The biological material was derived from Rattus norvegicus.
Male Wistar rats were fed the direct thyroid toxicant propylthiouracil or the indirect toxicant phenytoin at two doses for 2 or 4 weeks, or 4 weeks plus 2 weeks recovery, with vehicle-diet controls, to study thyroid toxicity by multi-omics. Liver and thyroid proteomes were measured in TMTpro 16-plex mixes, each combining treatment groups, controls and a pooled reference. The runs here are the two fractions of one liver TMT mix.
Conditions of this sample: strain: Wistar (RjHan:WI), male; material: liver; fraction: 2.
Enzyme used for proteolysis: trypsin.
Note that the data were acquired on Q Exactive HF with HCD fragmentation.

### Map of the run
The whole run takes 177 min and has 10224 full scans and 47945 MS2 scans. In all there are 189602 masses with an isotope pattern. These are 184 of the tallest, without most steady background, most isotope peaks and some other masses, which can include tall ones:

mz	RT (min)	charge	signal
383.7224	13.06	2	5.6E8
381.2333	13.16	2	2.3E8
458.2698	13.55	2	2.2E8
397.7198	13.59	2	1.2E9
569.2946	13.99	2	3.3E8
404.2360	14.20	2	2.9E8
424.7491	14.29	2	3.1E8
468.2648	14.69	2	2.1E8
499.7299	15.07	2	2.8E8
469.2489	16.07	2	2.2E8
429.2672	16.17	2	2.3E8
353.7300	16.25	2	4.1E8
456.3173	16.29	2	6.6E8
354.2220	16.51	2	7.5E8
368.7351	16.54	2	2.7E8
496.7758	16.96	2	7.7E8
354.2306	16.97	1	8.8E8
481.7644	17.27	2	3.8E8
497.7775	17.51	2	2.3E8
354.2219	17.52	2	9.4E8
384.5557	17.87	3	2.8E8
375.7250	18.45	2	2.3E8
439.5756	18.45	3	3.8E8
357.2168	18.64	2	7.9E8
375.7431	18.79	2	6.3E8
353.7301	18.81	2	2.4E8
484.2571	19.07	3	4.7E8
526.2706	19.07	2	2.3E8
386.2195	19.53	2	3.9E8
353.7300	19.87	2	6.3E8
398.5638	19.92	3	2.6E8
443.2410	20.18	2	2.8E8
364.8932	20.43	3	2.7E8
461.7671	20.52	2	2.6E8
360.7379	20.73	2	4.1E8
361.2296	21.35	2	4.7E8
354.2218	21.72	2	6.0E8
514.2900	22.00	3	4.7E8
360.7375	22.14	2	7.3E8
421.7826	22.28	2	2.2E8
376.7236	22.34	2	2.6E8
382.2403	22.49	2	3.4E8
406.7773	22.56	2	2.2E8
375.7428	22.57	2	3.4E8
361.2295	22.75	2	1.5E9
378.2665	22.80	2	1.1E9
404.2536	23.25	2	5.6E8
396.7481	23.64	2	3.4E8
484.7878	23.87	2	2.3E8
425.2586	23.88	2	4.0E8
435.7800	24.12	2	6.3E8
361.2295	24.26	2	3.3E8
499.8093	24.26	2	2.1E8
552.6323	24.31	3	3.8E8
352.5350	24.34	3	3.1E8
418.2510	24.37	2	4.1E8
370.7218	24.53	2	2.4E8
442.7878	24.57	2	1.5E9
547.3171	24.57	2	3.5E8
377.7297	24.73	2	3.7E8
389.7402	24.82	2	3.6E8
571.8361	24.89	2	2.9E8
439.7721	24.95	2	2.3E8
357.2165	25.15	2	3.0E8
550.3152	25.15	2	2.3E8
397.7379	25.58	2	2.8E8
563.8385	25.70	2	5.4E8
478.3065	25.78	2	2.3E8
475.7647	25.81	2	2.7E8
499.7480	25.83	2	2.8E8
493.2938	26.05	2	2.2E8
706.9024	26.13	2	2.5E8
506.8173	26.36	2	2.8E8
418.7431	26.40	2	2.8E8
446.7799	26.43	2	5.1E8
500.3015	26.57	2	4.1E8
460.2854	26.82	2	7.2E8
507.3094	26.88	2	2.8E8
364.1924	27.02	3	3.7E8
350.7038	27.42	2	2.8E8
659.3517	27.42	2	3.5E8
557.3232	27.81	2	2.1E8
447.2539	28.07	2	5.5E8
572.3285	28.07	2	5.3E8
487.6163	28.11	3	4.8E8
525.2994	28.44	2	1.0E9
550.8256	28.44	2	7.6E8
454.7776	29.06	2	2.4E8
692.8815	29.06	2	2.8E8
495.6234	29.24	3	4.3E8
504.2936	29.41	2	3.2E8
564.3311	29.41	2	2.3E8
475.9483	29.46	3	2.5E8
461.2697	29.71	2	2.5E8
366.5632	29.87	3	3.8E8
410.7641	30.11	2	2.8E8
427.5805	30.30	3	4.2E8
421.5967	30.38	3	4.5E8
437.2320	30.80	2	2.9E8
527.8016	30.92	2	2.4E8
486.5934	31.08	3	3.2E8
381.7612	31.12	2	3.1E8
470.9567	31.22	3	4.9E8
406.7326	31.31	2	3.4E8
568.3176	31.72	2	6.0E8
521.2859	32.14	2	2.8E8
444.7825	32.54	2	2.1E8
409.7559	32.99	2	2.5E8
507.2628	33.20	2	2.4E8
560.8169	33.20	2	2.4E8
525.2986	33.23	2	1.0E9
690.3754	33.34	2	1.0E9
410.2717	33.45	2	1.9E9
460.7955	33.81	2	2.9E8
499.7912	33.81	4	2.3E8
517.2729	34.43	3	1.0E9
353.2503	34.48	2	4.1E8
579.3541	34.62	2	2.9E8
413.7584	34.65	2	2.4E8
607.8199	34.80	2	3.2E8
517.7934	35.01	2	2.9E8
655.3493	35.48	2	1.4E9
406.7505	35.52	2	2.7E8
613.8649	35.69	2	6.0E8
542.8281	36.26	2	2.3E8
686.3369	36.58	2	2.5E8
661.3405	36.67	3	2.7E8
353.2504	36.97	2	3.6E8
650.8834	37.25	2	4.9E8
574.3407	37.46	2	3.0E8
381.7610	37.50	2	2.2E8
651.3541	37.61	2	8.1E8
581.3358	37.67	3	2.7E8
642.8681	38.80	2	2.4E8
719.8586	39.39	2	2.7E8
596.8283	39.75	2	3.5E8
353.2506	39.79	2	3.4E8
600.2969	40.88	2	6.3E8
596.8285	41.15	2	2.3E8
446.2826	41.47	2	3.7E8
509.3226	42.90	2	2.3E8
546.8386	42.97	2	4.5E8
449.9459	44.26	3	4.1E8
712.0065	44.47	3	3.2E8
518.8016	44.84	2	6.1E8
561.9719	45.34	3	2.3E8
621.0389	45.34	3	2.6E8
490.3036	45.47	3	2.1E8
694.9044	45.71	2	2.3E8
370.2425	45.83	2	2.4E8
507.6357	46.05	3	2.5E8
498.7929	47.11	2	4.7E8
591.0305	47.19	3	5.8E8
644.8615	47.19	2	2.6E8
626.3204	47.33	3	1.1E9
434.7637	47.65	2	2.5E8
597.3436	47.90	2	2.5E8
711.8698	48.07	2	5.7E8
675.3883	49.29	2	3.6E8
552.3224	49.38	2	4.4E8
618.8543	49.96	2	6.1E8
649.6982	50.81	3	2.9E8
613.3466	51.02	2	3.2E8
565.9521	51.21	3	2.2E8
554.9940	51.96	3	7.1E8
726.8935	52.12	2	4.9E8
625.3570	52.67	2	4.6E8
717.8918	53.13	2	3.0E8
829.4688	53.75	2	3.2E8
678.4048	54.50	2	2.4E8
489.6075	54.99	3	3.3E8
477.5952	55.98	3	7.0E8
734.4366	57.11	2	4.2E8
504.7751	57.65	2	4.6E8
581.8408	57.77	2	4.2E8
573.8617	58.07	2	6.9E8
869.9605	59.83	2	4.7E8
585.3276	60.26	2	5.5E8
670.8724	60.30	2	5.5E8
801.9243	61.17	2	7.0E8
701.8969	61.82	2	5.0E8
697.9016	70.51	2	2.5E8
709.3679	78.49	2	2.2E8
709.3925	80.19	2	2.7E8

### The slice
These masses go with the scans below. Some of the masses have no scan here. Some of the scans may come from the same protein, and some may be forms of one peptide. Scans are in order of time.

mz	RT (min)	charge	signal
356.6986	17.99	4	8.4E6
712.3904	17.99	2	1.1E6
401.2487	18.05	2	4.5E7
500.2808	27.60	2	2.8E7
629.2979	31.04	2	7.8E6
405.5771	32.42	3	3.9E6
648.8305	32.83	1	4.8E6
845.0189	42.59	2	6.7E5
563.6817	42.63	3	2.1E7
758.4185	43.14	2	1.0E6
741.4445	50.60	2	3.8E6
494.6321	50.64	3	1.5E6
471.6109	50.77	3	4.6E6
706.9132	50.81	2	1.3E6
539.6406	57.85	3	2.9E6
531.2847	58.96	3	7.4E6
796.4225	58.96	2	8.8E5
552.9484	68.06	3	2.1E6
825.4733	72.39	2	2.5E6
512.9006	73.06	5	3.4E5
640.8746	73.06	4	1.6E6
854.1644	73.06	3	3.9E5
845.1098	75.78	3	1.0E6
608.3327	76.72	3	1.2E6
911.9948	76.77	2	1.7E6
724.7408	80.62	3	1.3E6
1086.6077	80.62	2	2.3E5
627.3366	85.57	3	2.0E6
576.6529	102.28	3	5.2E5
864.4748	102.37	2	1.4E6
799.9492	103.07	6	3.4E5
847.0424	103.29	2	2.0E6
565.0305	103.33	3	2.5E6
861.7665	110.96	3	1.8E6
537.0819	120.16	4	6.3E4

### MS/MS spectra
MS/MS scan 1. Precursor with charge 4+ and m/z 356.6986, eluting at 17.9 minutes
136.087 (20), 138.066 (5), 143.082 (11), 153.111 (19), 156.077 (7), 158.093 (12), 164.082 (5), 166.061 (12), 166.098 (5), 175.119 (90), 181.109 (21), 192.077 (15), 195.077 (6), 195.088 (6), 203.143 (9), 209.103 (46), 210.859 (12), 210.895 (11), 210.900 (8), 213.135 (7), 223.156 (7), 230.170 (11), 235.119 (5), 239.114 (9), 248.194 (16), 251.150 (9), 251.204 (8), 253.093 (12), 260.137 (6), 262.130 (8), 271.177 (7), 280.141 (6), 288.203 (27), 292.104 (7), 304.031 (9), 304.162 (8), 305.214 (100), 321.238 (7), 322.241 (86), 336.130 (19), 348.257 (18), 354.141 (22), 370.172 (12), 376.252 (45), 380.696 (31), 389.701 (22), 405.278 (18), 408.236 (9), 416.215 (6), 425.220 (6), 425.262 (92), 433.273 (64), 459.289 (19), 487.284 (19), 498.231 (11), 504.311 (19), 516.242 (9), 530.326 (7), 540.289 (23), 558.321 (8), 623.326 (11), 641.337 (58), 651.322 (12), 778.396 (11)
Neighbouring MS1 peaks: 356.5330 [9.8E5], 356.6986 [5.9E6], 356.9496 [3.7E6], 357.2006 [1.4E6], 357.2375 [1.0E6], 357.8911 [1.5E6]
Sequence: (tmtpro)-QAAAHTDHLR (prob. 99%)
From: MICOS complex subunit Mic60 (Immt, Q3KR86)
Fragment matches: 143.082 [int AA], 158.093 [y(1)-NH3], 175.119 [y(1)], 181.109 [int AH-CO], 209.103 [int AH], 213.135 [y(3)++], 223.156 [int HL-CO], 239.114 [int HT], 251.150 [int HL], 253.093 [int DH], 260.137 [y(6)+++], 271.177 [y(2)-NH3], 280.141 [int AAH], 288.203 [y(2)], 305.214 [tag ion], 336.130 [int HTD-H2O], 354.141 [int HTD], 380.696 [y(6)-H2O++], 389.701 [y(6)++], 405.278 [a(1)], 408.236 [y(3)-NH3], 416.215 [y(7)-H2O++], 425.220 [y(7)++], 425.262 [y(3)], 433.273 [b(1)], 487.284 [b(2)-NH3], 504.311 [b(2)], 540.289 [y(4)], 558.321 [b(3)-NH3], 623.326 [y(5)-H2O], 641.337 [y(5)], 778.396 [y(6)]

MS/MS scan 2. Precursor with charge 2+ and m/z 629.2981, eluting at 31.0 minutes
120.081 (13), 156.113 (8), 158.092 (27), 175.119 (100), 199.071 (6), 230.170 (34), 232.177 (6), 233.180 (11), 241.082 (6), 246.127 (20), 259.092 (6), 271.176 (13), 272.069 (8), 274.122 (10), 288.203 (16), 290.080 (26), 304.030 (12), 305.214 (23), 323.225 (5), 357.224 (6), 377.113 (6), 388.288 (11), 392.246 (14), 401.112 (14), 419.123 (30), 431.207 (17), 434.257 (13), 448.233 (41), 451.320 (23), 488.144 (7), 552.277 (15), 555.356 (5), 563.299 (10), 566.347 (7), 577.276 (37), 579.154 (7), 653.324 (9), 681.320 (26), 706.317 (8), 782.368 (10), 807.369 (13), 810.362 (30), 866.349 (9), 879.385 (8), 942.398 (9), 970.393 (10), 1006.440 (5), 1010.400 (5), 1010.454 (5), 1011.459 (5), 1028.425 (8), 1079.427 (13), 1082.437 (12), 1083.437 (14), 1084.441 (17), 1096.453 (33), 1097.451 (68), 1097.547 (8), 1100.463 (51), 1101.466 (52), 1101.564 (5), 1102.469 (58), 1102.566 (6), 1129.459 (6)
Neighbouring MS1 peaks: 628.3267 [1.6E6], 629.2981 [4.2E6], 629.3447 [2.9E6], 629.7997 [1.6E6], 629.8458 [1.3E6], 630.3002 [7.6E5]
Sequence: (tmtpro)-SC(cam)EEC(cam)LR (prob. 99%)
From: Pituitary tumor-transforming gene 1 protein-interacting protein (Pttg1ip, Q6P767)
Fragment matches: 158.092 [y(1)-NH3], 175.119 [y(1)], 271.176 [y(2)-NH3], 288.203 [y(2)], 305.214 [tag ion], 392.246 [b(1)], 401.112 [int C(cam)EE-H2O], 419.123 [int C(cam)EE], 431.207 [y(3)-NH3], 448.233 [y(3)], 552.277 [b(2)], 577.276 [y(4)], 579.154 [int C(cam)EEC(cam)], 653.324 [a(3)], 681.320 [b(3)], 706.317 [y(5)], 782.368 [a(4)], 810.362 [b(4)], 866.349 [y(6)], 942.398 [a(5)], 970.393 [b(5)]

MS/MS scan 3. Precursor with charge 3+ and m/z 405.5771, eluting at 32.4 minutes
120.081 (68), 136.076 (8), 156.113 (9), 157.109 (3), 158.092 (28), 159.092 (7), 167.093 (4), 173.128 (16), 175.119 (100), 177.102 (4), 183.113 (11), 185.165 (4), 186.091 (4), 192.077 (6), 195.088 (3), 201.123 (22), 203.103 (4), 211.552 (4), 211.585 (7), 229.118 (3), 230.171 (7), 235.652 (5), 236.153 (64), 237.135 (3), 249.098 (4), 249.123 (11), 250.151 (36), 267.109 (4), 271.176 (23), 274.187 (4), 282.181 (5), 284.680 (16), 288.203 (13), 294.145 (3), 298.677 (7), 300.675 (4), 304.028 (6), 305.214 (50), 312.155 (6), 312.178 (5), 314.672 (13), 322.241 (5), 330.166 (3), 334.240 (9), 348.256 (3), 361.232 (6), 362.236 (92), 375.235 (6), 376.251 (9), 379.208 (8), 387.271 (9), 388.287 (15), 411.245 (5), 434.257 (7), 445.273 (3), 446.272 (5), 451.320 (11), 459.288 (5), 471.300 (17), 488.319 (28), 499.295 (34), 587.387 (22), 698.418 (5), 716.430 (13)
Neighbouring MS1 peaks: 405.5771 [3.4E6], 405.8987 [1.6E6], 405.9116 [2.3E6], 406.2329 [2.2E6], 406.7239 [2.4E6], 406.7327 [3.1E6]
Sequence: (tmtpro)-GHEVTVLR (prob. 99%)
From: UDP-glucuronosyltransferase 2B15 (Ugt2b15, P36511) (or a close relative)
Fragment matches: 157.109 [y(1)-H2O], 158.092 [y(1)-NH3], 173.128 [int VT-CO], 175.119 [y(1)], 183.113 [int VT-H2O], 201.123 [int VT], 229.118 [int EV], 249.098 [int HE-H2O], 250.151 [b(2)++], 267.109 [int HE], 271.176 [y(2)-NH3], 288.203 [y(2)], 305.214 [tag ion], 312.155 [int EVT-H2O], 314.672 [b(3)++], 330.166 [int EVT], 334.240 [a(1)], 362.236 [b(1)], 387.271 [y(3)], 471.300 [a(2)], 488.319 [y(4)], 499.295 [b(2)], 587.387 [y(5)], 698.418 [y(6)-H2O], 716.430 [y(6)]

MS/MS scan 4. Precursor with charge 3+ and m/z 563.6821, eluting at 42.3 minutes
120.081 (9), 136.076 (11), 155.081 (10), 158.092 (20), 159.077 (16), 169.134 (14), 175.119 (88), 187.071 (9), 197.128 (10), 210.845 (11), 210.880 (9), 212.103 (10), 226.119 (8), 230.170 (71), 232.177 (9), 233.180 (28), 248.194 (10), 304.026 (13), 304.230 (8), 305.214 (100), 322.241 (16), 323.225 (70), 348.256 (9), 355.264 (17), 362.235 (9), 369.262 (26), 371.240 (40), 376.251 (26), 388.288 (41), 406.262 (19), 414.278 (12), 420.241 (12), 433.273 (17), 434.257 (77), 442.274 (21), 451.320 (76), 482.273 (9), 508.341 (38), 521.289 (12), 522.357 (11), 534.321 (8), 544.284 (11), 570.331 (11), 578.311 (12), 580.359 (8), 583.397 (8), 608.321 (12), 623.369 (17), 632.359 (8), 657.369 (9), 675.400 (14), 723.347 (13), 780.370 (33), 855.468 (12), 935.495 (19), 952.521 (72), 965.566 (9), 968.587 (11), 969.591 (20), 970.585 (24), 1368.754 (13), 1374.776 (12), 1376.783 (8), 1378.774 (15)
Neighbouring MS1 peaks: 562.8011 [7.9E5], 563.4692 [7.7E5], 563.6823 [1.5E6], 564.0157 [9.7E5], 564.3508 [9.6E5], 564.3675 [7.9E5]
Sequence: (tmtpro)-K(tmtpro)PPTLGPNTR (prob. 98%)
From: UDP-glucuronosyltransferase 2B15 (Ugt2b15, P36511)
Fragment matches: 158.092 [y(1)-NH3], 175.119 [y(1)], 305.214 [tag ion], 369.262 [b(1)++], 544.284 [y(5)], 657.369 [y(6)], 855.468 [y(8)], 935.495 [y(9)-NH3], 952.521 [y(9)]

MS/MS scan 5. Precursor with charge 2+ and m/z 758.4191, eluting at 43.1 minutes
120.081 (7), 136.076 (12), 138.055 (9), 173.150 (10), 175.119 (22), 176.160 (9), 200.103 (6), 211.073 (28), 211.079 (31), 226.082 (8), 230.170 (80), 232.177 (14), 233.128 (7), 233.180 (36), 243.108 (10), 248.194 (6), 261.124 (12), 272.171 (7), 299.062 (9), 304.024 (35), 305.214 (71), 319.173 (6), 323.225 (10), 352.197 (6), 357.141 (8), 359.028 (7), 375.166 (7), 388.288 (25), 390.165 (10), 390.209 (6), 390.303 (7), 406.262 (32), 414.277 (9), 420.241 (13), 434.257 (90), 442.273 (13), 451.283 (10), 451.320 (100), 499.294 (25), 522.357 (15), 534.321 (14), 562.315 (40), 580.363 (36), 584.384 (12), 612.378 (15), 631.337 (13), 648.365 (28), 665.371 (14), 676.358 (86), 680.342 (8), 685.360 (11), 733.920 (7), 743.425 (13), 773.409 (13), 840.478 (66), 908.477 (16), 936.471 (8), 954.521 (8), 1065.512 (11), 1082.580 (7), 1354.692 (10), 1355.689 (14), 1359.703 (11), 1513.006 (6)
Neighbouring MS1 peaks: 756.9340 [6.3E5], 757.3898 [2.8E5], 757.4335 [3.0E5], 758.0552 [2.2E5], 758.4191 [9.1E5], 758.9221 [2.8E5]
Sequence: (tmtpro)-EQNPYEK(tmtpro) (prob. 99%)
From: Pituitary tumor-transforming gene 1 protein-interacting protein (Pttg1ip, Q6P767)
Fragment matches: 136.076 [imm. Y], 233.128 [int PY-CO], 243.108 [int QN], 261.124 [int PY], 305.214 [tag ion], 375.166 [int NPY], 390.165 [int PYE], 406.262 [a(1)], 434.257 [b(1)], 451.320 [y(1)], 534.321 [a(2)], 562.315 [b(2)], 580.363 [y(2)], 648.365 [a(3)], 676.358 [b(3)], 743.425 [y(3)], 773.409 [b(4)], 840.478 [y(4)], 908.477 [a(5)], 936.471 [b(5)], 954.521 [y(5)], 1065.512 [b(6)], 1082.580 [y(6)]

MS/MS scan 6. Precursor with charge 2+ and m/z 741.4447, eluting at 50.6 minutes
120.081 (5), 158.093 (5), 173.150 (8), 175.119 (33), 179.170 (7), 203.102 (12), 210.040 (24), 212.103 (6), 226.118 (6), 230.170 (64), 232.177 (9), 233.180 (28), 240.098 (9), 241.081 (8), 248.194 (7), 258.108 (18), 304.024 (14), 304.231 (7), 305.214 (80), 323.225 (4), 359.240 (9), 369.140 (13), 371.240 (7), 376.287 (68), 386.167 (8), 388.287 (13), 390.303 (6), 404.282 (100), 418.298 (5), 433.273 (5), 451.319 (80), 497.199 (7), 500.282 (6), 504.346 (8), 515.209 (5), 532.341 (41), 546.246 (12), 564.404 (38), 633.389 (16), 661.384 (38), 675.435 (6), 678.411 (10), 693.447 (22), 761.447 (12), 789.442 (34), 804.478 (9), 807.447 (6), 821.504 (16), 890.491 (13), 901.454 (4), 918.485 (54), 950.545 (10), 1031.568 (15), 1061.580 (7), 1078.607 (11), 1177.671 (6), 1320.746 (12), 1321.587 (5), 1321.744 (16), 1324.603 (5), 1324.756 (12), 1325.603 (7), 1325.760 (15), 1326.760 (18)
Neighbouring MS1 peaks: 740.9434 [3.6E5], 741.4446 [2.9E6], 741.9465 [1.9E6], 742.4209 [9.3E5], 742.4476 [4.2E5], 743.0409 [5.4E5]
Sequence: (tmtpro)-VQEQELK(tmtpro) (prob. 99%)
From: MICOS complex subunit Mic60 (Immt, Q3KR86)
Fragment matches: 240.098 [int QE-H2O], 258.108 [int QE], 305.214 [tag ion], 376.287 [a(1)], 386.167 [int QEQ], 404.282 [b(1)], 451.319 [y(1)], 504.346 [a(2)], 515.209 [int QEQE], 532.341 [b(2)], 564.404 [y(2)], 633.389 [a(3)], 661.384 [b(3)], 675.435 [y(3)-H2O], 693.447 [y(3)], 761.447 [a(4)], 789.442 [b(4)], 804.478 [y(4)-NH3], 821.504 [y(4)], 890.491 [a(5)], 901.454 [b(5)-NH3], 918.485 [b(5)], 950.545 [y(5)], 1031.568 [b(6)], 1061.580 [y(6)-NH3], 1078.607 [y(6)]

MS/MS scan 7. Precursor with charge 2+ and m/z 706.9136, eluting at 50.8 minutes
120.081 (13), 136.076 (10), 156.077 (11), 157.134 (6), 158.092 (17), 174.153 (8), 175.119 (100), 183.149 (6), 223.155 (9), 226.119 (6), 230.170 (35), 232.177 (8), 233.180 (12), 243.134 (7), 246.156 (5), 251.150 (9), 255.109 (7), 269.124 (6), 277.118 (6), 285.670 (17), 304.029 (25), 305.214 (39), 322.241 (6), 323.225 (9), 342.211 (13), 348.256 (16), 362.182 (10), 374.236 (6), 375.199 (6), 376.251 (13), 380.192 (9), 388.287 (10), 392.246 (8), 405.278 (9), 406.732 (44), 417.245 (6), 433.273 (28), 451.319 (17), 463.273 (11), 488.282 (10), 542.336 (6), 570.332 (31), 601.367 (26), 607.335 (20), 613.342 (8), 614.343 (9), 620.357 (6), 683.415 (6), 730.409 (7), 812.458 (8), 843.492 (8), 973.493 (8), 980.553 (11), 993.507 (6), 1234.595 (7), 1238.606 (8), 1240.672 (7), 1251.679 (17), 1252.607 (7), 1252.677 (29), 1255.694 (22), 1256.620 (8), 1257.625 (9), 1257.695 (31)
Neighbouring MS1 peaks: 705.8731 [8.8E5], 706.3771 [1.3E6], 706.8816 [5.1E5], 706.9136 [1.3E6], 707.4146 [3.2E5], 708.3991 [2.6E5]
Sequence: (tmtpro)-QHIELALER (prob. 99%)
From: MICOS complex subunit Mic60 (Immt, Q3KR86)
Fragment matches: 158.092 [y(1)-NH3], 175.119 [y(1)], 305.214 [tag ion], 362.182 [int HIE-H2O], 380.192 [int HIE], 405.278 [a(1)], 406.732 [b(4)++], 417.245 [y(3)], 433.273 [b(1)], 463.273 [b(5)++], 488.282 [y(4)], 542.336 [a(2)], 570.332 [b(2)], 601.367 [y(5)], 683.415 [b(3)], 730.409 [y(6)], 812.458 [b(4)], 843.492 [y(7)], 980.553 [y(8)]

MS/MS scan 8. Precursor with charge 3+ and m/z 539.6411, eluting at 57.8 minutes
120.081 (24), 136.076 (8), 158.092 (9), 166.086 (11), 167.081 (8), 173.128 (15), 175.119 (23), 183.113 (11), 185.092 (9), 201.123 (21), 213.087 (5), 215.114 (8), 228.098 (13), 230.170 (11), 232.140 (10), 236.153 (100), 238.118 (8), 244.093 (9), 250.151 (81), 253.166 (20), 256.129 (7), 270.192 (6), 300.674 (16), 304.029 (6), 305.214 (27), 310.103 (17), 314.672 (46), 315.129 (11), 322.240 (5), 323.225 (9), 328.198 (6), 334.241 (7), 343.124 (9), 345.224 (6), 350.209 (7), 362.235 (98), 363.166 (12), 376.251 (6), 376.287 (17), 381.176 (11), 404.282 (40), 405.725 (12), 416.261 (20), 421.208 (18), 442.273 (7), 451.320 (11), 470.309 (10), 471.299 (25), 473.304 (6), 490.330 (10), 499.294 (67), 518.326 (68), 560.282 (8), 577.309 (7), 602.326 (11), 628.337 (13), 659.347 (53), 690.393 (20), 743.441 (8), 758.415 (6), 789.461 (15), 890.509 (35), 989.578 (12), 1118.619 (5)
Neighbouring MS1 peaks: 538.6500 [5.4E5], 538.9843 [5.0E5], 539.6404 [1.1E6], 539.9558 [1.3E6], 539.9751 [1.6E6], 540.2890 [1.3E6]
Compared with scan 3, this peptide measures about 402.19 Da heavier. Recurring here: that scan's b(1), b(2), b(2)++ and b(3)++. Shifted by that mass: that scan's y(1) to 577.309 (y(5) here), y(2) to 690.393 (y(6) here), y(3) to 789.461 (y(7) here), y(4) to 890.509 (y(8) here), y(5) to 989.578 (y(9) here).
Sequence: (tmtpro)-GHEVTVLRPSAF (prob. 99%)
From: UDP-glucuronosyltransferase 2B15 (Ugt2b15, P36511)
Fragment matches: 120.081 [imm. F], 166.086 [y(1)], 167.081 [int PS-H2O], 173.128 [int VT-CO], 183.113 [int VT-H2O], 185.092 [int PS], 201.123 [int VT], 238.118 [int PSA-H2O], 250.151 [b(2)++], 256.129 [int PSA], 270.192 [int LR], 305.214 [tag ion], 314.672 [b(3)++], 334.241 [a(1)], 362.235 [b(1)], 405.725 [b(5)-H2O++], 421.208 [y(4)], 470.309 [int TVLR], 471.299 [a(2)], 499.294 [b(2)], 560.282 [y(5)-NH3], 577.309 [y(5)], 628.337 [b(3)], 690.393 [y(6)], 789.461 [y(7)], 890.509 [y(8)], 989.578 [y(9)], 1118.619 [y(10)]

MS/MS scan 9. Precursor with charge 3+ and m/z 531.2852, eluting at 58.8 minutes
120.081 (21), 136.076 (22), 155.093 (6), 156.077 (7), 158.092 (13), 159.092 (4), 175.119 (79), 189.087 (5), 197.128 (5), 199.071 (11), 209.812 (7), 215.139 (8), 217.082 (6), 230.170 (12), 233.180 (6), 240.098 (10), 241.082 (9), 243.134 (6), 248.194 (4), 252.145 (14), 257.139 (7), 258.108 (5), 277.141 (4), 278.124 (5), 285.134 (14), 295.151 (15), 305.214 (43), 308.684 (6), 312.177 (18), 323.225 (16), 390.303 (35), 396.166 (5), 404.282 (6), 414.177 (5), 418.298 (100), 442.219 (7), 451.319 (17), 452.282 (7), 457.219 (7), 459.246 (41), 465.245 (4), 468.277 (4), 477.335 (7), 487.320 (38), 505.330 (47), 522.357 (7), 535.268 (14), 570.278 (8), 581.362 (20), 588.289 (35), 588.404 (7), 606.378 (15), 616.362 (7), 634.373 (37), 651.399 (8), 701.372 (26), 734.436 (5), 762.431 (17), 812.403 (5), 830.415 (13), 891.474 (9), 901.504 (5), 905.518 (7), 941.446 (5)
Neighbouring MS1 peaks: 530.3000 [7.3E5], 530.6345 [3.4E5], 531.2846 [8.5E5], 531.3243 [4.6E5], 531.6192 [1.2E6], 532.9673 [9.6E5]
Sequence: (tmtpro)-LSEQELEFHR (prob. 99%)
From: MICOS complex subunit Mic60 (Immt, Q3KR86)
Fragment matches: 120.081 [imm. F], 158.092 [y(1)-NH3], 175.119 [y(1)], 189.087 [int SE-CO], 199.071 [int SE-H2O], 215.139 [int EL-CO], 217.082 [int SE], 240.098 [int EQ-H2O], 243.134 [int EL], 257.139 [int FH-CO], 258.108 [int EQ], 285.134 [int FH], 295.151 [y(2)-NH3], 305.214 [tag ion], 312.177 [y(2)], 390.303 [a(1)], 396.166 [int EFH-H2O], 414.177 [int EFH], 418.298 [b(1)], 442.219 [y(3)-NH3], 459.246 [y(3)], 477.335 [a(2)], 487.320 [b(2)-H2O], 505.330 [b(2)], 570.278 [y(4)-H2O], 588.289 [y(4)], 606.378 [a(3)], 616.362 [b(3)-H2O], 634.373 [b(3)], 701.372 [y(5)], 734.436 [a(4)], 762.431 [b(4)], 812.403 [y(6)-H2O], 830.415 [y(6)], 891.474 [b(5)], 941.446 [y(7)-NH3]

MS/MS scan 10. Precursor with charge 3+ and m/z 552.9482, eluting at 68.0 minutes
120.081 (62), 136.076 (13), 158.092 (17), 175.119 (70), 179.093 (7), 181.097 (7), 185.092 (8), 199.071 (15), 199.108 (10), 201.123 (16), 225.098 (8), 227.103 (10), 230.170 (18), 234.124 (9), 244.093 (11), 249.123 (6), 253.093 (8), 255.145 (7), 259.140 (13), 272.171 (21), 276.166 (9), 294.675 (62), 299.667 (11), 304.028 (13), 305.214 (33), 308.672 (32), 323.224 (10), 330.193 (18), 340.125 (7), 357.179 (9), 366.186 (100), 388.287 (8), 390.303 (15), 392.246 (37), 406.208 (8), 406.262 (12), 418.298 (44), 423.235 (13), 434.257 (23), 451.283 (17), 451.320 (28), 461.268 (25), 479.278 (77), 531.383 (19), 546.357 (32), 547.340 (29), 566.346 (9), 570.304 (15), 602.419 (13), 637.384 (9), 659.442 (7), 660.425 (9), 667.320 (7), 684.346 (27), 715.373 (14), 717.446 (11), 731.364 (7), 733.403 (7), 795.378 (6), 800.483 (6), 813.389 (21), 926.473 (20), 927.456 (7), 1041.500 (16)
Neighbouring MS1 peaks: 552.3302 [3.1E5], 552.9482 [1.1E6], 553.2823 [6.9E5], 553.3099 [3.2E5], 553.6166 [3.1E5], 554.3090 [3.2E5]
Sequence: (tmtpro)-SSHDLENFFTR (prob. 99%)
From: UDP-glucuronosyltransferase 2B15 (Ugt2b15, P36511)
Fragment matches: 120.081 [imm. F], 158.092 [y(1)-NH3], 175.119 [y(1)], 225.098 [int SH], 244.093 [int EN], 249.123 [int FT], 253.093 [int HD], 259.140 [y(2)-NH3], 276.166 [y(2)], 299.667 [b(3)-H2O++], 305.214 [tag ion], 308.672 [b(3)++], 340.125 [int SHD], 357.179 [b(4)-H2O++], 366.186 [b(4)++], 392.246 [b(1)], 406.208 [y(3)-NH3], 423.235 [y(3)], 451.283 [a(2)], 461.268 [b(2)-H2O], 479.278 [b(2)], 570.304 [y(4)], 667.320 [y(5)-NH3], 684.346 [y(5)], 731.364 [b(4)], 795.378 [y(6)-H2O], 813.389 [y(6)], 926.473 [y(7)], 1041.500 [y(8)]

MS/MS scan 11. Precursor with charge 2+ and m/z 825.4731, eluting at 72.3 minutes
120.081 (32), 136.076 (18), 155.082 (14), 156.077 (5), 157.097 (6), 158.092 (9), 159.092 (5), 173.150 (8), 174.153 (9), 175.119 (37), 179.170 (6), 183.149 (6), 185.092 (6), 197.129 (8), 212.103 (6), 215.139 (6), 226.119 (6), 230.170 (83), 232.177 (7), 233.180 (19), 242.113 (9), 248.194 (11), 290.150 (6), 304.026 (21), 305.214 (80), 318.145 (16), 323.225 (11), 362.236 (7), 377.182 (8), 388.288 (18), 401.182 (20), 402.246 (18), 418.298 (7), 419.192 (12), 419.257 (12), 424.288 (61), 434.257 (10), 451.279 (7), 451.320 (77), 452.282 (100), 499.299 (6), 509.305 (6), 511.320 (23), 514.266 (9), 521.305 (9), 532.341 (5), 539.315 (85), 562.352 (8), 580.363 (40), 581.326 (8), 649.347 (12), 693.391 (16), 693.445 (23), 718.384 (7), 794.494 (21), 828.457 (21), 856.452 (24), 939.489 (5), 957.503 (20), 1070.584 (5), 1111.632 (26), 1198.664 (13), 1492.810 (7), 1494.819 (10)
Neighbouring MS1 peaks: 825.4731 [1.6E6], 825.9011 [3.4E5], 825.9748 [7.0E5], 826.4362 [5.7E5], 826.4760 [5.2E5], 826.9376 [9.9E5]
Sequence: (tmtpro)-FSPGYTIEK(tmtpro) (prob. 99%)
From: a variant or close relative of UDP-glucuronosyltransferase 2B15 (Ugt2b15, P36511)
Fragment matches: 120.081 [imm. F], 136.076 [imm. Y], 155.082 [int PG], 157.097 [int SP-CO], 185.092 [int SP], 197.129 [int TI-H2O], 215.139 [int TI], 242.113 [int SPG], 305.214 [tag ion], 318.145 [int PGY], 419.192 [int PGYT], 424.288 [a(1)], 451.320 [y(1)], 452.282 [b(1)], 511.320 [a(2)], 521.305 [b(2)-H2O], 539.315 [b(2)], 562.352 [y(2)-H2O], 580.363 [y(2)], 693.391 [b(4)], 693.445 [y(3)], 794.494 [y(4)], 828.457 [a(5)], 856.452 [b(5)], 939.489 [b(6)-H2O], 957.503 [b(6)], 1070.584 [b(7)], 1111.632 [y(7)], 1198.664 [y(8)]

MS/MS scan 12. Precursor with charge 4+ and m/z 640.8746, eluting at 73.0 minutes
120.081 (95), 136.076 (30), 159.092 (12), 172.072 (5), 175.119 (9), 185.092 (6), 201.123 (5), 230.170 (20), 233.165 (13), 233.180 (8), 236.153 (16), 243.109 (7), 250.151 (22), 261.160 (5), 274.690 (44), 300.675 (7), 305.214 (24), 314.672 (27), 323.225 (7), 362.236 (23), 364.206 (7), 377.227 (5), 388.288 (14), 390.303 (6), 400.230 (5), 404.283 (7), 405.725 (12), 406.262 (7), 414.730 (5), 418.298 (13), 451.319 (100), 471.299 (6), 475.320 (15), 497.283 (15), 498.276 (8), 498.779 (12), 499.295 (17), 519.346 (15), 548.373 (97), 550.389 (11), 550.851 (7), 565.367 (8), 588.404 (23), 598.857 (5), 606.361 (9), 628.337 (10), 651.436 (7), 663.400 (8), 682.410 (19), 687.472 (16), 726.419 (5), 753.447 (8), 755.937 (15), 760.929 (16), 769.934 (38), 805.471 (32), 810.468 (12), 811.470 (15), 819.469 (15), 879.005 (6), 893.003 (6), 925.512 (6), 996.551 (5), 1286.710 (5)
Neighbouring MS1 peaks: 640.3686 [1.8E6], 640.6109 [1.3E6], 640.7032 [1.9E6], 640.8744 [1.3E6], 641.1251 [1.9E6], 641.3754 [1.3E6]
Relative to scan 3, the neutral mass is about 1345.76 Da heavier. The peaks in common include that scan's b(1), b(2), b(2)++ and b(3)++.
Sequence: (tmtpro)-GHEVTVLRPSASVFLDPK(tmtpro) (prob. 99%)
From: a variant or close relative of UDP-glucuronosyltransferase 2B15 (Ugt2b15, P36511)
Fragment matches: 120.081 [imm. F], 185.092 [int PS], 201.123 [int VT], 233.165 [int FL-CO], 250.151 [b(2)++], 261.160 [int FL], 274.690 [y(2)++], 305.214 [tag ion], 314.672 [b(3)++], 362.236 [b(1)], 364.206 [b(4)++], 405.725 [b(5)-H2O++], 414.730 [b(5)++], 451.319 [y(1)], 471.299 [a(2)], 499.295 [b(2)], 548.373 [y(2)], 598.857 [b(8)++], 628.337 [b(3)], 663.400 [y(3)], 726.419 [b(11)++], 769.934 [b(12)++], 810.468 [b(13)-H2O++], 819.469 [b(13)++], 893.003 [b(14)++]

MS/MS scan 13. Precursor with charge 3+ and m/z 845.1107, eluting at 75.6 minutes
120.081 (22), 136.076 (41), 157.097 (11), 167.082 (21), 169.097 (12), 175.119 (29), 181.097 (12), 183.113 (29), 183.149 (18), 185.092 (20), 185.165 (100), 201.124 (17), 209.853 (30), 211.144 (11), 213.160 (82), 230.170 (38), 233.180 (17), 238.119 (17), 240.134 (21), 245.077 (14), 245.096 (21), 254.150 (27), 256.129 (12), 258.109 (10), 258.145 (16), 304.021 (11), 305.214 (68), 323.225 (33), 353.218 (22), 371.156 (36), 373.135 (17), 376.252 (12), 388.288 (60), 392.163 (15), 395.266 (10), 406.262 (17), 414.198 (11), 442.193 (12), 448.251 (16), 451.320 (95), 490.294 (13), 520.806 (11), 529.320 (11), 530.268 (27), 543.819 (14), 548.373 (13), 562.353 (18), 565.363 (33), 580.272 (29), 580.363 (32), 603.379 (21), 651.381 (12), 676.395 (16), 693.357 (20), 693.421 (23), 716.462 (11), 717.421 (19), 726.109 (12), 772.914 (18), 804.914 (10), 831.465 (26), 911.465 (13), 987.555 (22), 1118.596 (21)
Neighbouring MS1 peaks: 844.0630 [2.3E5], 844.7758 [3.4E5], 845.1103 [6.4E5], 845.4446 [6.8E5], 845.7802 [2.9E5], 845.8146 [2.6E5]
Sequence: unassigned

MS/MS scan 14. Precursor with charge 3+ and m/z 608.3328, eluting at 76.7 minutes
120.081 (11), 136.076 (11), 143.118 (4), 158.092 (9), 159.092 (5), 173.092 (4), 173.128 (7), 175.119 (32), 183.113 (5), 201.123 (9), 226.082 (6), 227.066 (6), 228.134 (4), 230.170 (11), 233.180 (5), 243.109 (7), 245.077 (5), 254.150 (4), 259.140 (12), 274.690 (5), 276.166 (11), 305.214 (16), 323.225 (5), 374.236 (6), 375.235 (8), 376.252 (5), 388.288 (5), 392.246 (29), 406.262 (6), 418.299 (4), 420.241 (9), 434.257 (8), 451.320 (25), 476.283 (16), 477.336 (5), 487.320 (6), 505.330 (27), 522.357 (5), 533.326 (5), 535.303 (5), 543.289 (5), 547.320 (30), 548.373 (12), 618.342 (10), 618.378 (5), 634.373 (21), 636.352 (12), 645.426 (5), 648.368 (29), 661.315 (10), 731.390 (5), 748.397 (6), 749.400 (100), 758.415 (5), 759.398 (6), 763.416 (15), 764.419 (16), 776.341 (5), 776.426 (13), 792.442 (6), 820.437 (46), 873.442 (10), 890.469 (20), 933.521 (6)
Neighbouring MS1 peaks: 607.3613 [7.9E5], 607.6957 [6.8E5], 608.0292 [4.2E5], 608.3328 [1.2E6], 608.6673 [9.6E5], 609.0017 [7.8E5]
Sequence: (tmtpro)-SLEDALNQTATVTR (prob. 99%)
From: MICOS complex subunit Mic60 (Immt, Q3KR86)
Fragment matches: 158.092 [y(1)-NH3], 173.092 [int TA], 173.128 [int TV-CO], 175.119 [y(1)], 183.113 [int TV-H2O], 201.123 [int TV], 227.066 [int ED-H2O], 228.134 [int LN], 243.109 [int NQ], 245.077 [int ED], 259.140 [y(2)-NH3], 276.166 [y(2)], 305.214 [tag ion], 375.235 [y(3)], 392.246 [b(1)], 476.283 [y(4)], 477.336 [a(2)], 487.320 [b(2)-H2O], 505.330 [b(2)], 547.320 [y(5)], 634.373 [b(3)], 648.368 [y(6)], 731.390 [b(4)-H2O], 749.400 [b(4)], 758.415 [y(7)-H2O], 759.398 [y(7)-NH3], 776.426 [y(7)], 792.442 [a(5)], 820.437 [b(5)], 873.442 [y(8)-NH3], 890.469 [y(8)], 933.521 [b(6)]

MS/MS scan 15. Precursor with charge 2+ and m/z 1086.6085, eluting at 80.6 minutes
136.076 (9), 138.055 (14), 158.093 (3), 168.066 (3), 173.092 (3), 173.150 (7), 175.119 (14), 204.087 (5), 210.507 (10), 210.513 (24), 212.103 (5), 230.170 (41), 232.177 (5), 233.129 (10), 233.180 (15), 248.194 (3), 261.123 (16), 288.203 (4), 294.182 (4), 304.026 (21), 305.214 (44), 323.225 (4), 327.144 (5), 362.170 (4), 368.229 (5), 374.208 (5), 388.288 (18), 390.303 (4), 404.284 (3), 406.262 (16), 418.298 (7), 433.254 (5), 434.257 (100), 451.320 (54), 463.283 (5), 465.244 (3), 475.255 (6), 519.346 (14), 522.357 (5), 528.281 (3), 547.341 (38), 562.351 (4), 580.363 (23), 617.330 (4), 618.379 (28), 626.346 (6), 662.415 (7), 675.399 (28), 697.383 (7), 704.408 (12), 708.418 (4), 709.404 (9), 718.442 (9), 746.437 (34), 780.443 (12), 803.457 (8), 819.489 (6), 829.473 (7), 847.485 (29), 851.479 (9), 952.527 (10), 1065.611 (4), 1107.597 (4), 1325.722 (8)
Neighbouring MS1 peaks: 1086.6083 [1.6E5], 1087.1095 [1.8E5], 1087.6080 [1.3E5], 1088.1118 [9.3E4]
Sequence: (tmtpro)-EIAGATPYITAAEEK(tmtpro) (prob. 99%)
From: MICOS complex subunit Mic60 (Immt, Q3KR86)
Fragment matches: 136.076 [imm. Y], 173.092 [int AT], 233.129 [int PY-CO], 261.123 [int PY], 305.214 [tag ion], 362.170 [int TPY], 374.208 [int PYI], 406.262 [a(1)], 434.257 [b(1)], 451.320 [y(1)], 475.255 [int TPYI], 519.346 [a(2)], 547.341 [b(2)], 562.351 [y(2)-H2O], 580.363 [y(2)], 617.330 [int PYITAA], 618.379 [b(3)], 675.399 [b(4)], 709.404 [y(3)], 718.442 [a(5)], 746.437 [b(5)], 780.443 [y(4)], 819.489 [a(6)], 829.473 [b(6)-H2O], 847.485 [b(6)], 851.479 [y(5)], 952.527 [y(6)], 1065.611 [y(7)], 1107.597 [b(8)], 1325.722 [y(9)]

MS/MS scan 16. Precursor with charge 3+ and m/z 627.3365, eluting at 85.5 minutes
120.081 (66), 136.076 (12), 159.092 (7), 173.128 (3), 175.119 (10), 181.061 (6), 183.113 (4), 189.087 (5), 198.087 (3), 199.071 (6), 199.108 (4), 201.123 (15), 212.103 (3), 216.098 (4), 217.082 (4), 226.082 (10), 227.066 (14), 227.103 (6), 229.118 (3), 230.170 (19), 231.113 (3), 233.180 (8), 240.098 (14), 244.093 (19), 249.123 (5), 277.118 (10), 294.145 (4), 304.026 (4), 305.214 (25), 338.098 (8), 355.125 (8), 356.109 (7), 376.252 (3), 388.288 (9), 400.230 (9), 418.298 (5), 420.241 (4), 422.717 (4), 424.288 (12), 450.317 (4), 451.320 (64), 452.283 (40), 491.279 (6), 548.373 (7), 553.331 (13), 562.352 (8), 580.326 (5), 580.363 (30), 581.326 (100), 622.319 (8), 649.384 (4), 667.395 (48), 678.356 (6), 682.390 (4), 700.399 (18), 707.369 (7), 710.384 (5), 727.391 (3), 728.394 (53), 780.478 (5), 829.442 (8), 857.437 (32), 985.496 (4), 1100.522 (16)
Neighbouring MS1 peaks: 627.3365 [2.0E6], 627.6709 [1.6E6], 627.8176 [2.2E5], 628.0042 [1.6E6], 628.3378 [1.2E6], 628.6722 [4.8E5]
Sequence: (tmtpro)-FEFEQDLSEK(tmtpro) (prob. 99%)
From: MICOS complex subunit Mic60 (Immt, Q3KR86)
Fragment matches: 120.081 [imm. F], 173.128 [int LS-CO], 183.113 [int LS-H2O], 189.087 [int SE-CO], 199.071 [int SE-H2O], 201.123 [int LS], 216.098 [int QD-CO], 217.082 [int SE], 229.118 [int DL], 244.093 [int QD], 249.123 [int EF-CO], 277.118 [int EF], 305.214 [tag ion], 424.288 [a(1)], 451.320 [y(1)], 452.283 [b(1)], 553.331 [a(2)], 562.352 [y(2)-H2O], 580.363 [y(2)], 581.326 [b(2)], 649.384 [y(3)-H2O], 667.395 [y(3)], 700.399 [a(3)], 710.384 [b(3)-H2O], 728.394 [b(3)], 780.478 [y(4)], 829.442 [a(4)], 857.437 [b(4)], 985.496 [b(5)], 1100.522 [b(6)]

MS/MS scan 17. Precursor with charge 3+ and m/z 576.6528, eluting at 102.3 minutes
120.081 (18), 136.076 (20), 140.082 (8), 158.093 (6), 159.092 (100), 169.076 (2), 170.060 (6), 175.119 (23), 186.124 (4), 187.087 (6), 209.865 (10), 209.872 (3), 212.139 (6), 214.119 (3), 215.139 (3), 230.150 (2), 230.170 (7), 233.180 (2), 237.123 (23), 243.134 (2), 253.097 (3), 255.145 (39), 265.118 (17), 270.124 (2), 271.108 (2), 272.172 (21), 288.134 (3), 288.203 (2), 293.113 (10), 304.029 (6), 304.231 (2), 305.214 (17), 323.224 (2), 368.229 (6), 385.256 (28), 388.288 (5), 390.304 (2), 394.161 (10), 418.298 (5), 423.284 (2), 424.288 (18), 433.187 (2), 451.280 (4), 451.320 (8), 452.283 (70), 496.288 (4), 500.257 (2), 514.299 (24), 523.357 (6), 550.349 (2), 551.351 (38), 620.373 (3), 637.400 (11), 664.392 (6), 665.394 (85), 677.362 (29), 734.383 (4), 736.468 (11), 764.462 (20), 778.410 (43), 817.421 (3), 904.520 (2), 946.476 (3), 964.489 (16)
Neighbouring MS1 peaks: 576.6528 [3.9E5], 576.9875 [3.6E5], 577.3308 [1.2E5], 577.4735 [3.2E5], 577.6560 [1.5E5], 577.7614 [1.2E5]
Sequence: (tmtpro)-FVNVWTYELPR (prob. 99%)
From: UDP-glucuronosyltransferase 2B15 (Ugt2b15, P36511)
Fragment matches: 120.081 [imm. F], 136.076 [imm. Y], 158.093 [y(1)-NH3], 159.092 [imm. W], 175.119 [y(1)], 186.124 [int VN-CO], 214.119 [int VN], 215.139 [int EL-CO], 237.123 [int TY-CO], 243.134 [int EL], 255.145 [y(2)-NH3], 265.118 [int TY], 270.124 [int WT-H2O], 272.172 [y(2)], 288.134 [int WT], 293.113 [int YE], 305.214 [tag ion], 368.229 [y(3)-NH3], 385.256 [y(3)], 394.161 [int TYE], 424.288 [a(1)], 452.283 [b(1)], 496.288 [y(4)-H2O], 514.299 [y(4)], 523.357 [a(2)], 551.351 [b(2)], 637.400 [a(3)], 665.394 [b(3)], 677.362 [y(5)], 736.468 [a(4)], 764.462 [b(4)], 778.410 [y(6)], 946.476 [y(7)-H2O], 964.489 [y(7)]

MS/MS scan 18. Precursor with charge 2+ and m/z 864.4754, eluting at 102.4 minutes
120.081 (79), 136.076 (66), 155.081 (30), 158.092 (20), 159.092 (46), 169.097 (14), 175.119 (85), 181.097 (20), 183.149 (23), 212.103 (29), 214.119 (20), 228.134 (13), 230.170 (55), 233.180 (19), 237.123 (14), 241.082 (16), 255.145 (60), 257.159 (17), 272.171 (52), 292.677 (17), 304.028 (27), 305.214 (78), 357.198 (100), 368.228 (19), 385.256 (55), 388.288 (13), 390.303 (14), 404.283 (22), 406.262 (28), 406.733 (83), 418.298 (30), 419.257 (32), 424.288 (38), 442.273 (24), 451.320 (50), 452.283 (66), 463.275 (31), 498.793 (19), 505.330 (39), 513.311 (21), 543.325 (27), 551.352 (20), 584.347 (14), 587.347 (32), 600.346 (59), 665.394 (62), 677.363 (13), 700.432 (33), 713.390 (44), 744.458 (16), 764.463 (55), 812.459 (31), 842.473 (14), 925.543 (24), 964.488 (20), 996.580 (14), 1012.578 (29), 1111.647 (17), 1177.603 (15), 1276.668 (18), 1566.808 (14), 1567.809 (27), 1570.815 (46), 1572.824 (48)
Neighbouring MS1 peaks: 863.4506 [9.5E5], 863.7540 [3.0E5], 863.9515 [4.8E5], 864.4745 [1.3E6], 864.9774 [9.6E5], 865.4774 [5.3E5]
The same neutral mass as scan 17, in a different charge state and at about the same time. Shared peaks include that scan's b(2), b(3), b(4), y(1), y(2), y(3), y(5) and y(7).
Sequence: (tmtpro)-FVNVWTYELPR (prob. 99%)
From: UDP-glucuronosyltransferase 2B15 (Ugt2b15, P36511)
Fragment matches: 120.081 [imm. F], 136.076 [imm. Y], 158.092 [y(1)-NH3], 159.092 [imm. W], 175.119 [y(1)], 255.145 [y(2)-NH3], 272.171 [y(2)], 305.214 [tag ion], 368.228 [y(3)-NH3], 385.256 [y(3)], 424.288 [a(1)], 452.283 [b(1)], 551.352 [b(2)], 665.394 [b(3)], 677.363 [y(5)], 764.463 [b(4)], 964.488 [y(7)], 1177.603 [y(9)], 1276.668 [y(10)]

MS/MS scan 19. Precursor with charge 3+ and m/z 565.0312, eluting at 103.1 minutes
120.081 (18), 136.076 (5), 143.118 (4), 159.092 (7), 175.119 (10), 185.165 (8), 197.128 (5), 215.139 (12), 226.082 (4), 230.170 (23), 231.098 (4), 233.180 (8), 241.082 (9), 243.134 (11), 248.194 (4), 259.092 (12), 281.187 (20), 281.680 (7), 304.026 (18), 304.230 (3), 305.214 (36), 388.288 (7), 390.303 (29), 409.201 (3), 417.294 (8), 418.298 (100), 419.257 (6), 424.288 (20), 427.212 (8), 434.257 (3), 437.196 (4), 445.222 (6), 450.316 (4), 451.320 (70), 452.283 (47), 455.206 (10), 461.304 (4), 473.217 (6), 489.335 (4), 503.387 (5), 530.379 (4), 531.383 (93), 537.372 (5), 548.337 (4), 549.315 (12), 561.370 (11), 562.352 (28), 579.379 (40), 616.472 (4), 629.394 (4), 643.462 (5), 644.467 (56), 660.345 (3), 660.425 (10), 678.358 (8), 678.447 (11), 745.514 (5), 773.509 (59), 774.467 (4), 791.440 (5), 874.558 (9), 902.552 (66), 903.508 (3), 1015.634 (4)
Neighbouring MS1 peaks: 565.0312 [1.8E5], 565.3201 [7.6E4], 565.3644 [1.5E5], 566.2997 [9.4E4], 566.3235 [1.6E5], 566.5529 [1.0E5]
Sequence: (tmtpro)-IILEELVQK(tmtpro) (prob. 99%)
From: UDP-glucuronosyltransferase 2B15 (Ugt2b15, P36511)
Fragment matches: 215.139 [int LE-CO], 231.098 [int EE-CO], 241.082 [int EE-H2O], 243.134 [int LE], 259.092 [int EE], 281.680 [y(2)-NH3++], 305.214 [tag ion], 390.303 [a(1)], 418.298 [b(1)], 451.320 [y(1)], 503.387 [a(2)], 531.383 [b(2)], 561.370 [y(2)-H2O], 562.352 [y(2)-NH3], 579.379 [y(2)], 616.472 [a(3)], 629.394 [y(8)-H2O++], 644.467 [b(3)], 678.447 [y(3)], 745.514 [a(4)], 773.509 [b(4)], 874.558 [a(5)], 902.552 [b(5)], 1015.634 [b(6)]

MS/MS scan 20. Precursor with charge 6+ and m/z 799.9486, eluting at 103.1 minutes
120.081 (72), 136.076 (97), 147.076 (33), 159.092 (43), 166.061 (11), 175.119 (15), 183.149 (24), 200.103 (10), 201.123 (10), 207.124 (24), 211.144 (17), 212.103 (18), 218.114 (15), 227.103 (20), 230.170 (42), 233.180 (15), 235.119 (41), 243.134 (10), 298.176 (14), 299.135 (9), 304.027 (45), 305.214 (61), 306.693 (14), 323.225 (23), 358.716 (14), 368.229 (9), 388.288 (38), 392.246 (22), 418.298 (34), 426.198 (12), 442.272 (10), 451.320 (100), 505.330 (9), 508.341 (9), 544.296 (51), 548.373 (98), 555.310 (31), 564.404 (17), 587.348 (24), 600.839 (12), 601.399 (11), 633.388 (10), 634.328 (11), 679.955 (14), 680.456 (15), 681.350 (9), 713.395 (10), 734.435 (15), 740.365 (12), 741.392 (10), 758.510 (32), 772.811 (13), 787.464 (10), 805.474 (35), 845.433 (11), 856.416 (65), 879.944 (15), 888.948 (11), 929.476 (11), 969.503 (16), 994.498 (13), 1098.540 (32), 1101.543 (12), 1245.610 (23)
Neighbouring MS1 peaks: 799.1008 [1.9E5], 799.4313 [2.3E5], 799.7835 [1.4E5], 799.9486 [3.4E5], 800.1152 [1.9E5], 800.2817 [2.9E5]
Sequence: (tmtpro)-SYWDLEFPHPISPNVDYIGGLHC(cam)K(tmtpro)PAK(tmtpro)PLPK(tmtpro) via the M+2 peak (prob. 99%)
From: UDP-glucuronosyltransferase 2B15 (Ugt2b15, P36511)
Fragment matches: 120.081 [imm. F], 136.076 [imm. Y], 159.092 [imm. W], 183.149 [int PI-CO], 201.123 [int IS], 207.124 [int PH-CO], 211.144 [int PI], 212.103 [int PN], 235.119 [int PH], 243.134 [int LE], 298.176 [int PIS], 299.135 [int SPN], 305.214 [tag ion], 392.246 [b(1)], 426.198 [int PNVD], 451.320 [y(1)], 548.373 [y(2)], 555.310 [b(2)], 601.399 [int K(tmtpro)PA], 679.955 [y(7)++], 680.456 [y(7)++ isotope], 713.395 [a(3)], 740.365 [b(9)++], 741.392 [b(3)], 758.510 [y(4)], 845.433 [b(11)++], 856.416 [b(4)], 879.944 [b(12)-H2O++], 888.948 [b(12)++], 969.503 [b(5)], 994.498 [b(14)++], 1098.540 [b(6)], 1101.543 [b(16)++], 1245.610 [b(7)]

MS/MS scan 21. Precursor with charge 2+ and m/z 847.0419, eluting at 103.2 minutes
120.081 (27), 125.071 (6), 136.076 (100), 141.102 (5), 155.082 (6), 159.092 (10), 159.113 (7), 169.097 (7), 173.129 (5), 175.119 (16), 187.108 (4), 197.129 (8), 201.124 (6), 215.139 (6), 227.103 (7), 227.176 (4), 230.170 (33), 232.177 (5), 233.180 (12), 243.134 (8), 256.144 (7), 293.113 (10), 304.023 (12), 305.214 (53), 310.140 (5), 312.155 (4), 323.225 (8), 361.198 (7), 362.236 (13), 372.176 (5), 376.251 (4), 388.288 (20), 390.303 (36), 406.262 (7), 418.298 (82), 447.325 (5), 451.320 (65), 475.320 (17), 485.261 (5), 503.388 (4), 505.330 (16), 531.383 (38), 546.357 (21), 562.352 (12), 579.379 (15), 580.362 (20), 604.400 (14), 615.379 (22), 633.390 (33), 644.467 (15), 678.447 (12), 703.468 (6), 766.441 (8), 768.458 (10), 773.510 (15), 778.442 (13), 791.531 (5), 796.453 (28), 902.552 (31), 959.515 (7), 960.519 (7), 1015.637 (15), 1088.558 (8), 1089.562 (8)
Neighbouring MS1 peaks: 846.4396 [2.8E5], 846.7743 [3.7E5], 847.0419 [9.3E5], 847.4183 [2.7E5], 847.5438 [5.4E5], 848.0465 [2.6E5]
Same neutral mass as scan 19, at another charge and at about the same time. The peaks in common include scan 19's b(2), b(3), b(4), b(5), b(6), y(1), y(2) and y(3).
Sequence: (tmtpro)-IILEELVQK(tmtpro) (prob. 99%)
From: UDP-glucuronosyltransferase 2B15 (Ugt2b15, P36511)
Fragment matches: 305.214 [tag ion], 372.176 [int LEE], 390.303 [a(1)], 418.298 [b(1)], 451.320 [y(1)], 485.261 [int ILEE], 503.388 [a(2)], 531.383 [b(2)], 562.352 [y(2)-NH3], 579.379 [y(2)], 644.467 [b(3)], 678.447 [y(3)], 773.510 [b(4)], 791.531 [y(4)], 902.552 [b(5)], 1015.637 [b(6)]
Likely co-fragmented peptide: (tmtpro)-GLASYYEISVDDGPWEK(tmtpro), charge 3, m/z 846.44; its peaks: 475.320 [b(2)], 546.357 [b(3)], 580.362 [y(2)], 633.390 [b(4)], 766.441 [y(3)], 796.453 [b(5)], 959.515 [b(6)], 1088.558 [b(7)]

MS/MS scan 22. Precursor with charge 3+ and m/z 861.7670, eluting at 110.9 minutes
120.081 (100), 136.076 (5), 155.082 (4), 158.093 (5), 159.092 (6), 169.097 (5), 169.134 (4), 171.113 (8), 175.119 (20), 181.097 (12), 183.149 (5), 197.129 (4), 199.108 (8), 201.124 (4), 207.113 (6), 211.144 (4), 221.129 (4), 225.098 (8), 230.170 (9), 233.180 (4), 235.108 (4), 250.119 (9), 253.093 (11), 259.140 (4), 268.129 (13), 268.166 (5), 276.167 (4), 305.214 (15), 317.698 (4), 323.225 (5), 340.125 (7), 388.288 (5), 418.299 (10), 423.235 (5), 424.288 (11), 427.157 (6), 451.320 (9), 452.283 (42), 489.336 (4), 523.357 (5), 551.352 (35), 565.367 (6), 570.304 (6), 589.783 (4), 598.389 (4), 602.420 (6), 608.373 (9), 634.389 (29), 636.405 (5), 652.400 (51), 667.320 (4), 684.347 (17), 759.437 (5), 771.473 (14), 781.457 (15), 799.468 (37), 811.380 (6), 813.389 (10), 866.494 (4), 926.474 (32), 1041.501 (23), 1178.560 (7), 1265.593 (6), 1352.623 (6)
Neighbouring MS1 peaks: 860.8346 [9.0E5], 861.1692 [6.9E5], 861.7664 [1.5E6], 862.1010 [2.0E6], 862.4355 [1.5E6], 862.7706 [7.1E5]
Relative to scan 10, this peptide measures about 926.46 Da heavier. The peaks in common include scan 10's y(1), y(2), y(3), y(4), y(5), y(6), y(7) and y(8).
Sequence: (tmtpro)-FVTFPTSFSSHDLENFFTR (prob. 99%)
From: UDP-glucuronosyltransferase 2B15 (Ugt2b15, P36511)
Fragment matches: 120.081 [imm. F], 158.093 [y(1)-NH3], 171.113 [int PT-CO], 175.119 [y(1)], 181.097 [int PT-H2O], 199.108 [int PT], 201.124 [int VT], 207.113 [int SF-CO], 225.098 [int SH], 235.108 [int SF], 253.093 [int HD], 259.140 [y(2)-NH3], 276.167 [y(2)], 305.214 [tag ion], 340.125 [int SHD], 423.235 [y(3)], 424.288 [a(1)], 427.157 [int SSHD], 452.283 [b(1)], 523.357 [a(2)], 551.352 [b(2)], 570.304 [y(4)], 589.783 [y(9)++], 634.389 [b(3)-H2O], 652.400 [b(3)], 667.320 [y(5)-NH3], 684.347 [y(5)], 771.473 [a(4)], 781.457 [b(4)-H2O], 799.468 [b(4)], 813.389 [y(6)], 926.474 [y(7)], 1041.501 [y(8)], 1178.560 [y(9)], 1265.593 [y(10)], 1352.623 [y(11)]

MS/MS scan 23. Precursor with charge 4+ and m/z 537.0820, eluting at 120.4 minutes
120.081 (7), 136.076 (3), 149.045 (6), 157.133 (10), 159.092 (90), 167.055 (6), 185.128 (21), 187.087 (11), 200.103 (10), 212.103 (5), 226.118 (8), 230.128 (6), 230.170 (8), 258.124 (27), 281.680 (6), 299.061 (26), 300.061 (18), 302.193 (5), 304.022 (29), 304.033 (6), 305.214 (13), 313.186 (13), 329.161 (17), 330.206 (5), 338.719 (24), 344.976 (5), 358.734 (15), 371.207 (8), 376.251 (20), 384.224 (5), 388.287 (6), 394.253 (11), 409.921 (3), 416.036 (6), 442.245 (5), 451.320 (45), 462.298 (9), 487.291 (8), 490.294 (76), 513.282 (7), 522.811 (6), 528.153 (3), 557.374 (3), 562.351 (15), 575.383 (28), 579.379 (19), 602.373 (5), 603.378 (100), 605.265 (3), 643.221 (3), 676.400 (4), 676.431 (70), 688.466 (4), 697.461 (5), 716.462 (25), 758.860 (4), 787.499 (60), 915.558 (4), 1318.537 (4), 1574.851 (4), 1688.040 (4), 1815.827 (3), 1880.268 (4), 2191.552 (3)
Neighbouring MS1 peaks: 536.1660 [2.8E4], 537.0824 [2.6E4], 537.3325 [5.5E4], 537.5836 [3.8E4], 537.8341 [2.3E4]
Sequence: (tmtpro)-ANIIAWALAQIPQK(tmtpro) (prob. 99%)
From: UDP-glucuronosyltransferase 2B15 (Ugt2b15, P36511)
Fragment matches: 157.133 [int IA-CO], 159.092 [imm. W], 185.128 [int IA], 200.103 [int AQ], 226.118 [int PQ], 230.128 [int AW-CO], 258.124 [int AW], 281.680 [y(2)-NH3++], 305.214 [tag ion], 313.186 [int LAQ], 329.161 [int AWA], 330.206 [y(3)-NH3++], 338.719 [y(3)++], 371.207 [int IAW], 376.251 [b(1)], 384.224 [int ALAQ], 442.245 [int IAWA], 451.320 [y(1)], 462.298 [a(2)], 490.294 [b(2)], 562.351 [y(2)-NH3], 575.383 [a(3)], 579.379 [y(2)], 603.378 [b(3)], 676.431 [y(3)], 688.466 [a(4)], 716.462 [b(4)], 787.499 [b(5)]

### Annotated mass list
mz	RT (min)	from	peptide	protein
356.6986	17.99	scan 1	(tmtpro)-QAAAHTDHLR	Immt
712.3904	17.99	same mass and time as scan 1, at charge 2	(tmtpro)-QAAAHTDHLR	Immt
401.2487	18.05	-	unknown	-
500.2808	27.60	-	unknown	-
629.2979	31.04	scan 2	(tmtpro)-SC(cam)EEC(cam)LR	Pttg1ip
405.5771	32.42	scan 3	(tmtpro)-GHEVTVLR	Ugt2b15 (or a close relative)
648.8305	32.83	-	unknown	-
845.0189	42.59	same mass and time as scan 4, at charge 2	(tmtpro)-K(tmtpro)PPTLGPNTR	Ugt2b15
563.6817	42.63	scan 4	(tmtpro)-K(tmtpro)PPTLGPNTR	Ugt2b15
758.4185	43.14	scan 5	(tmtpro)-EQNPYEK(tmtpro)	Pttg1ip
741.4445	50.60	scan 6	(tmtpro)-VQEQELK(tmtpro)	Immt
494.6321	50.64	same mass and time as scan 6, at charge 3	(tmtpro)-VQEQELK(tmtpro)	Immt
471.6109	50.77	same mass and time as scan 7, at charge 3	(tmtpro)-QHIELALER	Immt
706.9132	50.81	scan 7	(tmtpro)-QHIELALER	Immt
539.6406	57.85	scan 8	(tmtpro)-GHEVTVLRPSAF	Ugt2b15
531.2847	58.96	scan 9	(tmtpro)-LSEQELEFHR	Immt
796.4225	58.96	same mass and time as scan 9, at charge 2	(tmtpro)-LSEQELEFHR	Immt
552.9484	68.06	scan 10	(tmtpro)-SSHDLENFFTR	Ugt2b15
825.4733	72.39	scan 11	(tmtpro)-FSPGYTIEK(tmtpro)	a variant or close relative of Ugt2b15
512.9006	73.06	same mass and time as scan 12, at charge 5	(tmtpro)-GHEVTVLRPSASVFLDPK(tmtpro)	a variant or close relative of Ugt2b15
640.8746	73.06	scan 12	(tmtpro)-GHEVTVLRPSASVFLDPK(tmtpro)	a variant or close relative of Ugt2b15
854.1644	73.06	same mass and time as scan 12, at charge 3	(tmtpro)-GHEVTVLRPSASVFLDPK(tmtpro)	a variant or close relative of Ugt2b15
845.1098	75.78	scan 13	unknown	-
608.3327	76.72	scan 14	(tmtpro)-SLEDALNQTATVTR	Immt
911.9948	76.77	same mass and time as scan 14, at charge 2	(tmtpro)-SLEDALNQTATVTR	Immt
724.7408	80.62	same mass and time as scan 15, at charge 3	(tmtpro)-EIAGATPYITAAEEK(tmtpro)	Immt
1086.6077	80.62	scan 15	(tmtpro)-EIAGATPYITAAEEK(tmtpro)	Immt
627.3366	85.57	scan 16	(tmtpro)-FEFEQDLSEK(tmtpro)	Immt
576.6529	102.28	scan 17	(tmtpro)-FVNVWTYELPR	Ugt2b15
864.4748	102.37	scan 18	(tmtpro)-FVNVWTYELPR	Ugt2b15
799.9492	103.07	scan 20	(tmtpro)-SYWDLEFPHPISPNVDYIGGLHC(cam)K(tmtpro)PAK(tmtpro)PLPK(tmtpro) via the M+2 peak	Ugt2b15
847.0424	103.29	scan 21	(tmtpro)-IILEELVQK(tmtpro)	Ugt2b15
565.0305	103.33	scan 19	(tmtpro)-IILEELVQK(tmtpro)	Ugt2b15
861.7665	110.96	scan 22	(tmtpro)-FVTFPTSFSSHDLENFFTR	Ugt2b15
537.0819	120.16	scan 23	(tmtpro)-ANIIAWALAQIPQK(tmtpro)	Ugt2b15

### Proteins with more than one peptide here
- Scans 1, 6, 7, 9, 14, 15 and 16: 7 peptides of MICOS complex subunit Mic60 (Immt, Q3KR86). These scans cover residues 175-188, 268-282, 380-388, 438-447 and 452-478 of its 609 residues.
- Scans 2 and 5: 2 peptides of Pituitary tumor-transforming gene 1 protein-interacting protein (Pttg1ip, Q6P767). These scans cover residues 44-50 and 167-173 of its 174 residues.
- Scans 3, 4, 8, 10, 11, 12, 17, 18, 19, 20, 21, 22 and 23: 11 peptides of UDP-glucuronosyltransferase 2B15 (Ugt2b15, P36511) or of its close relatives.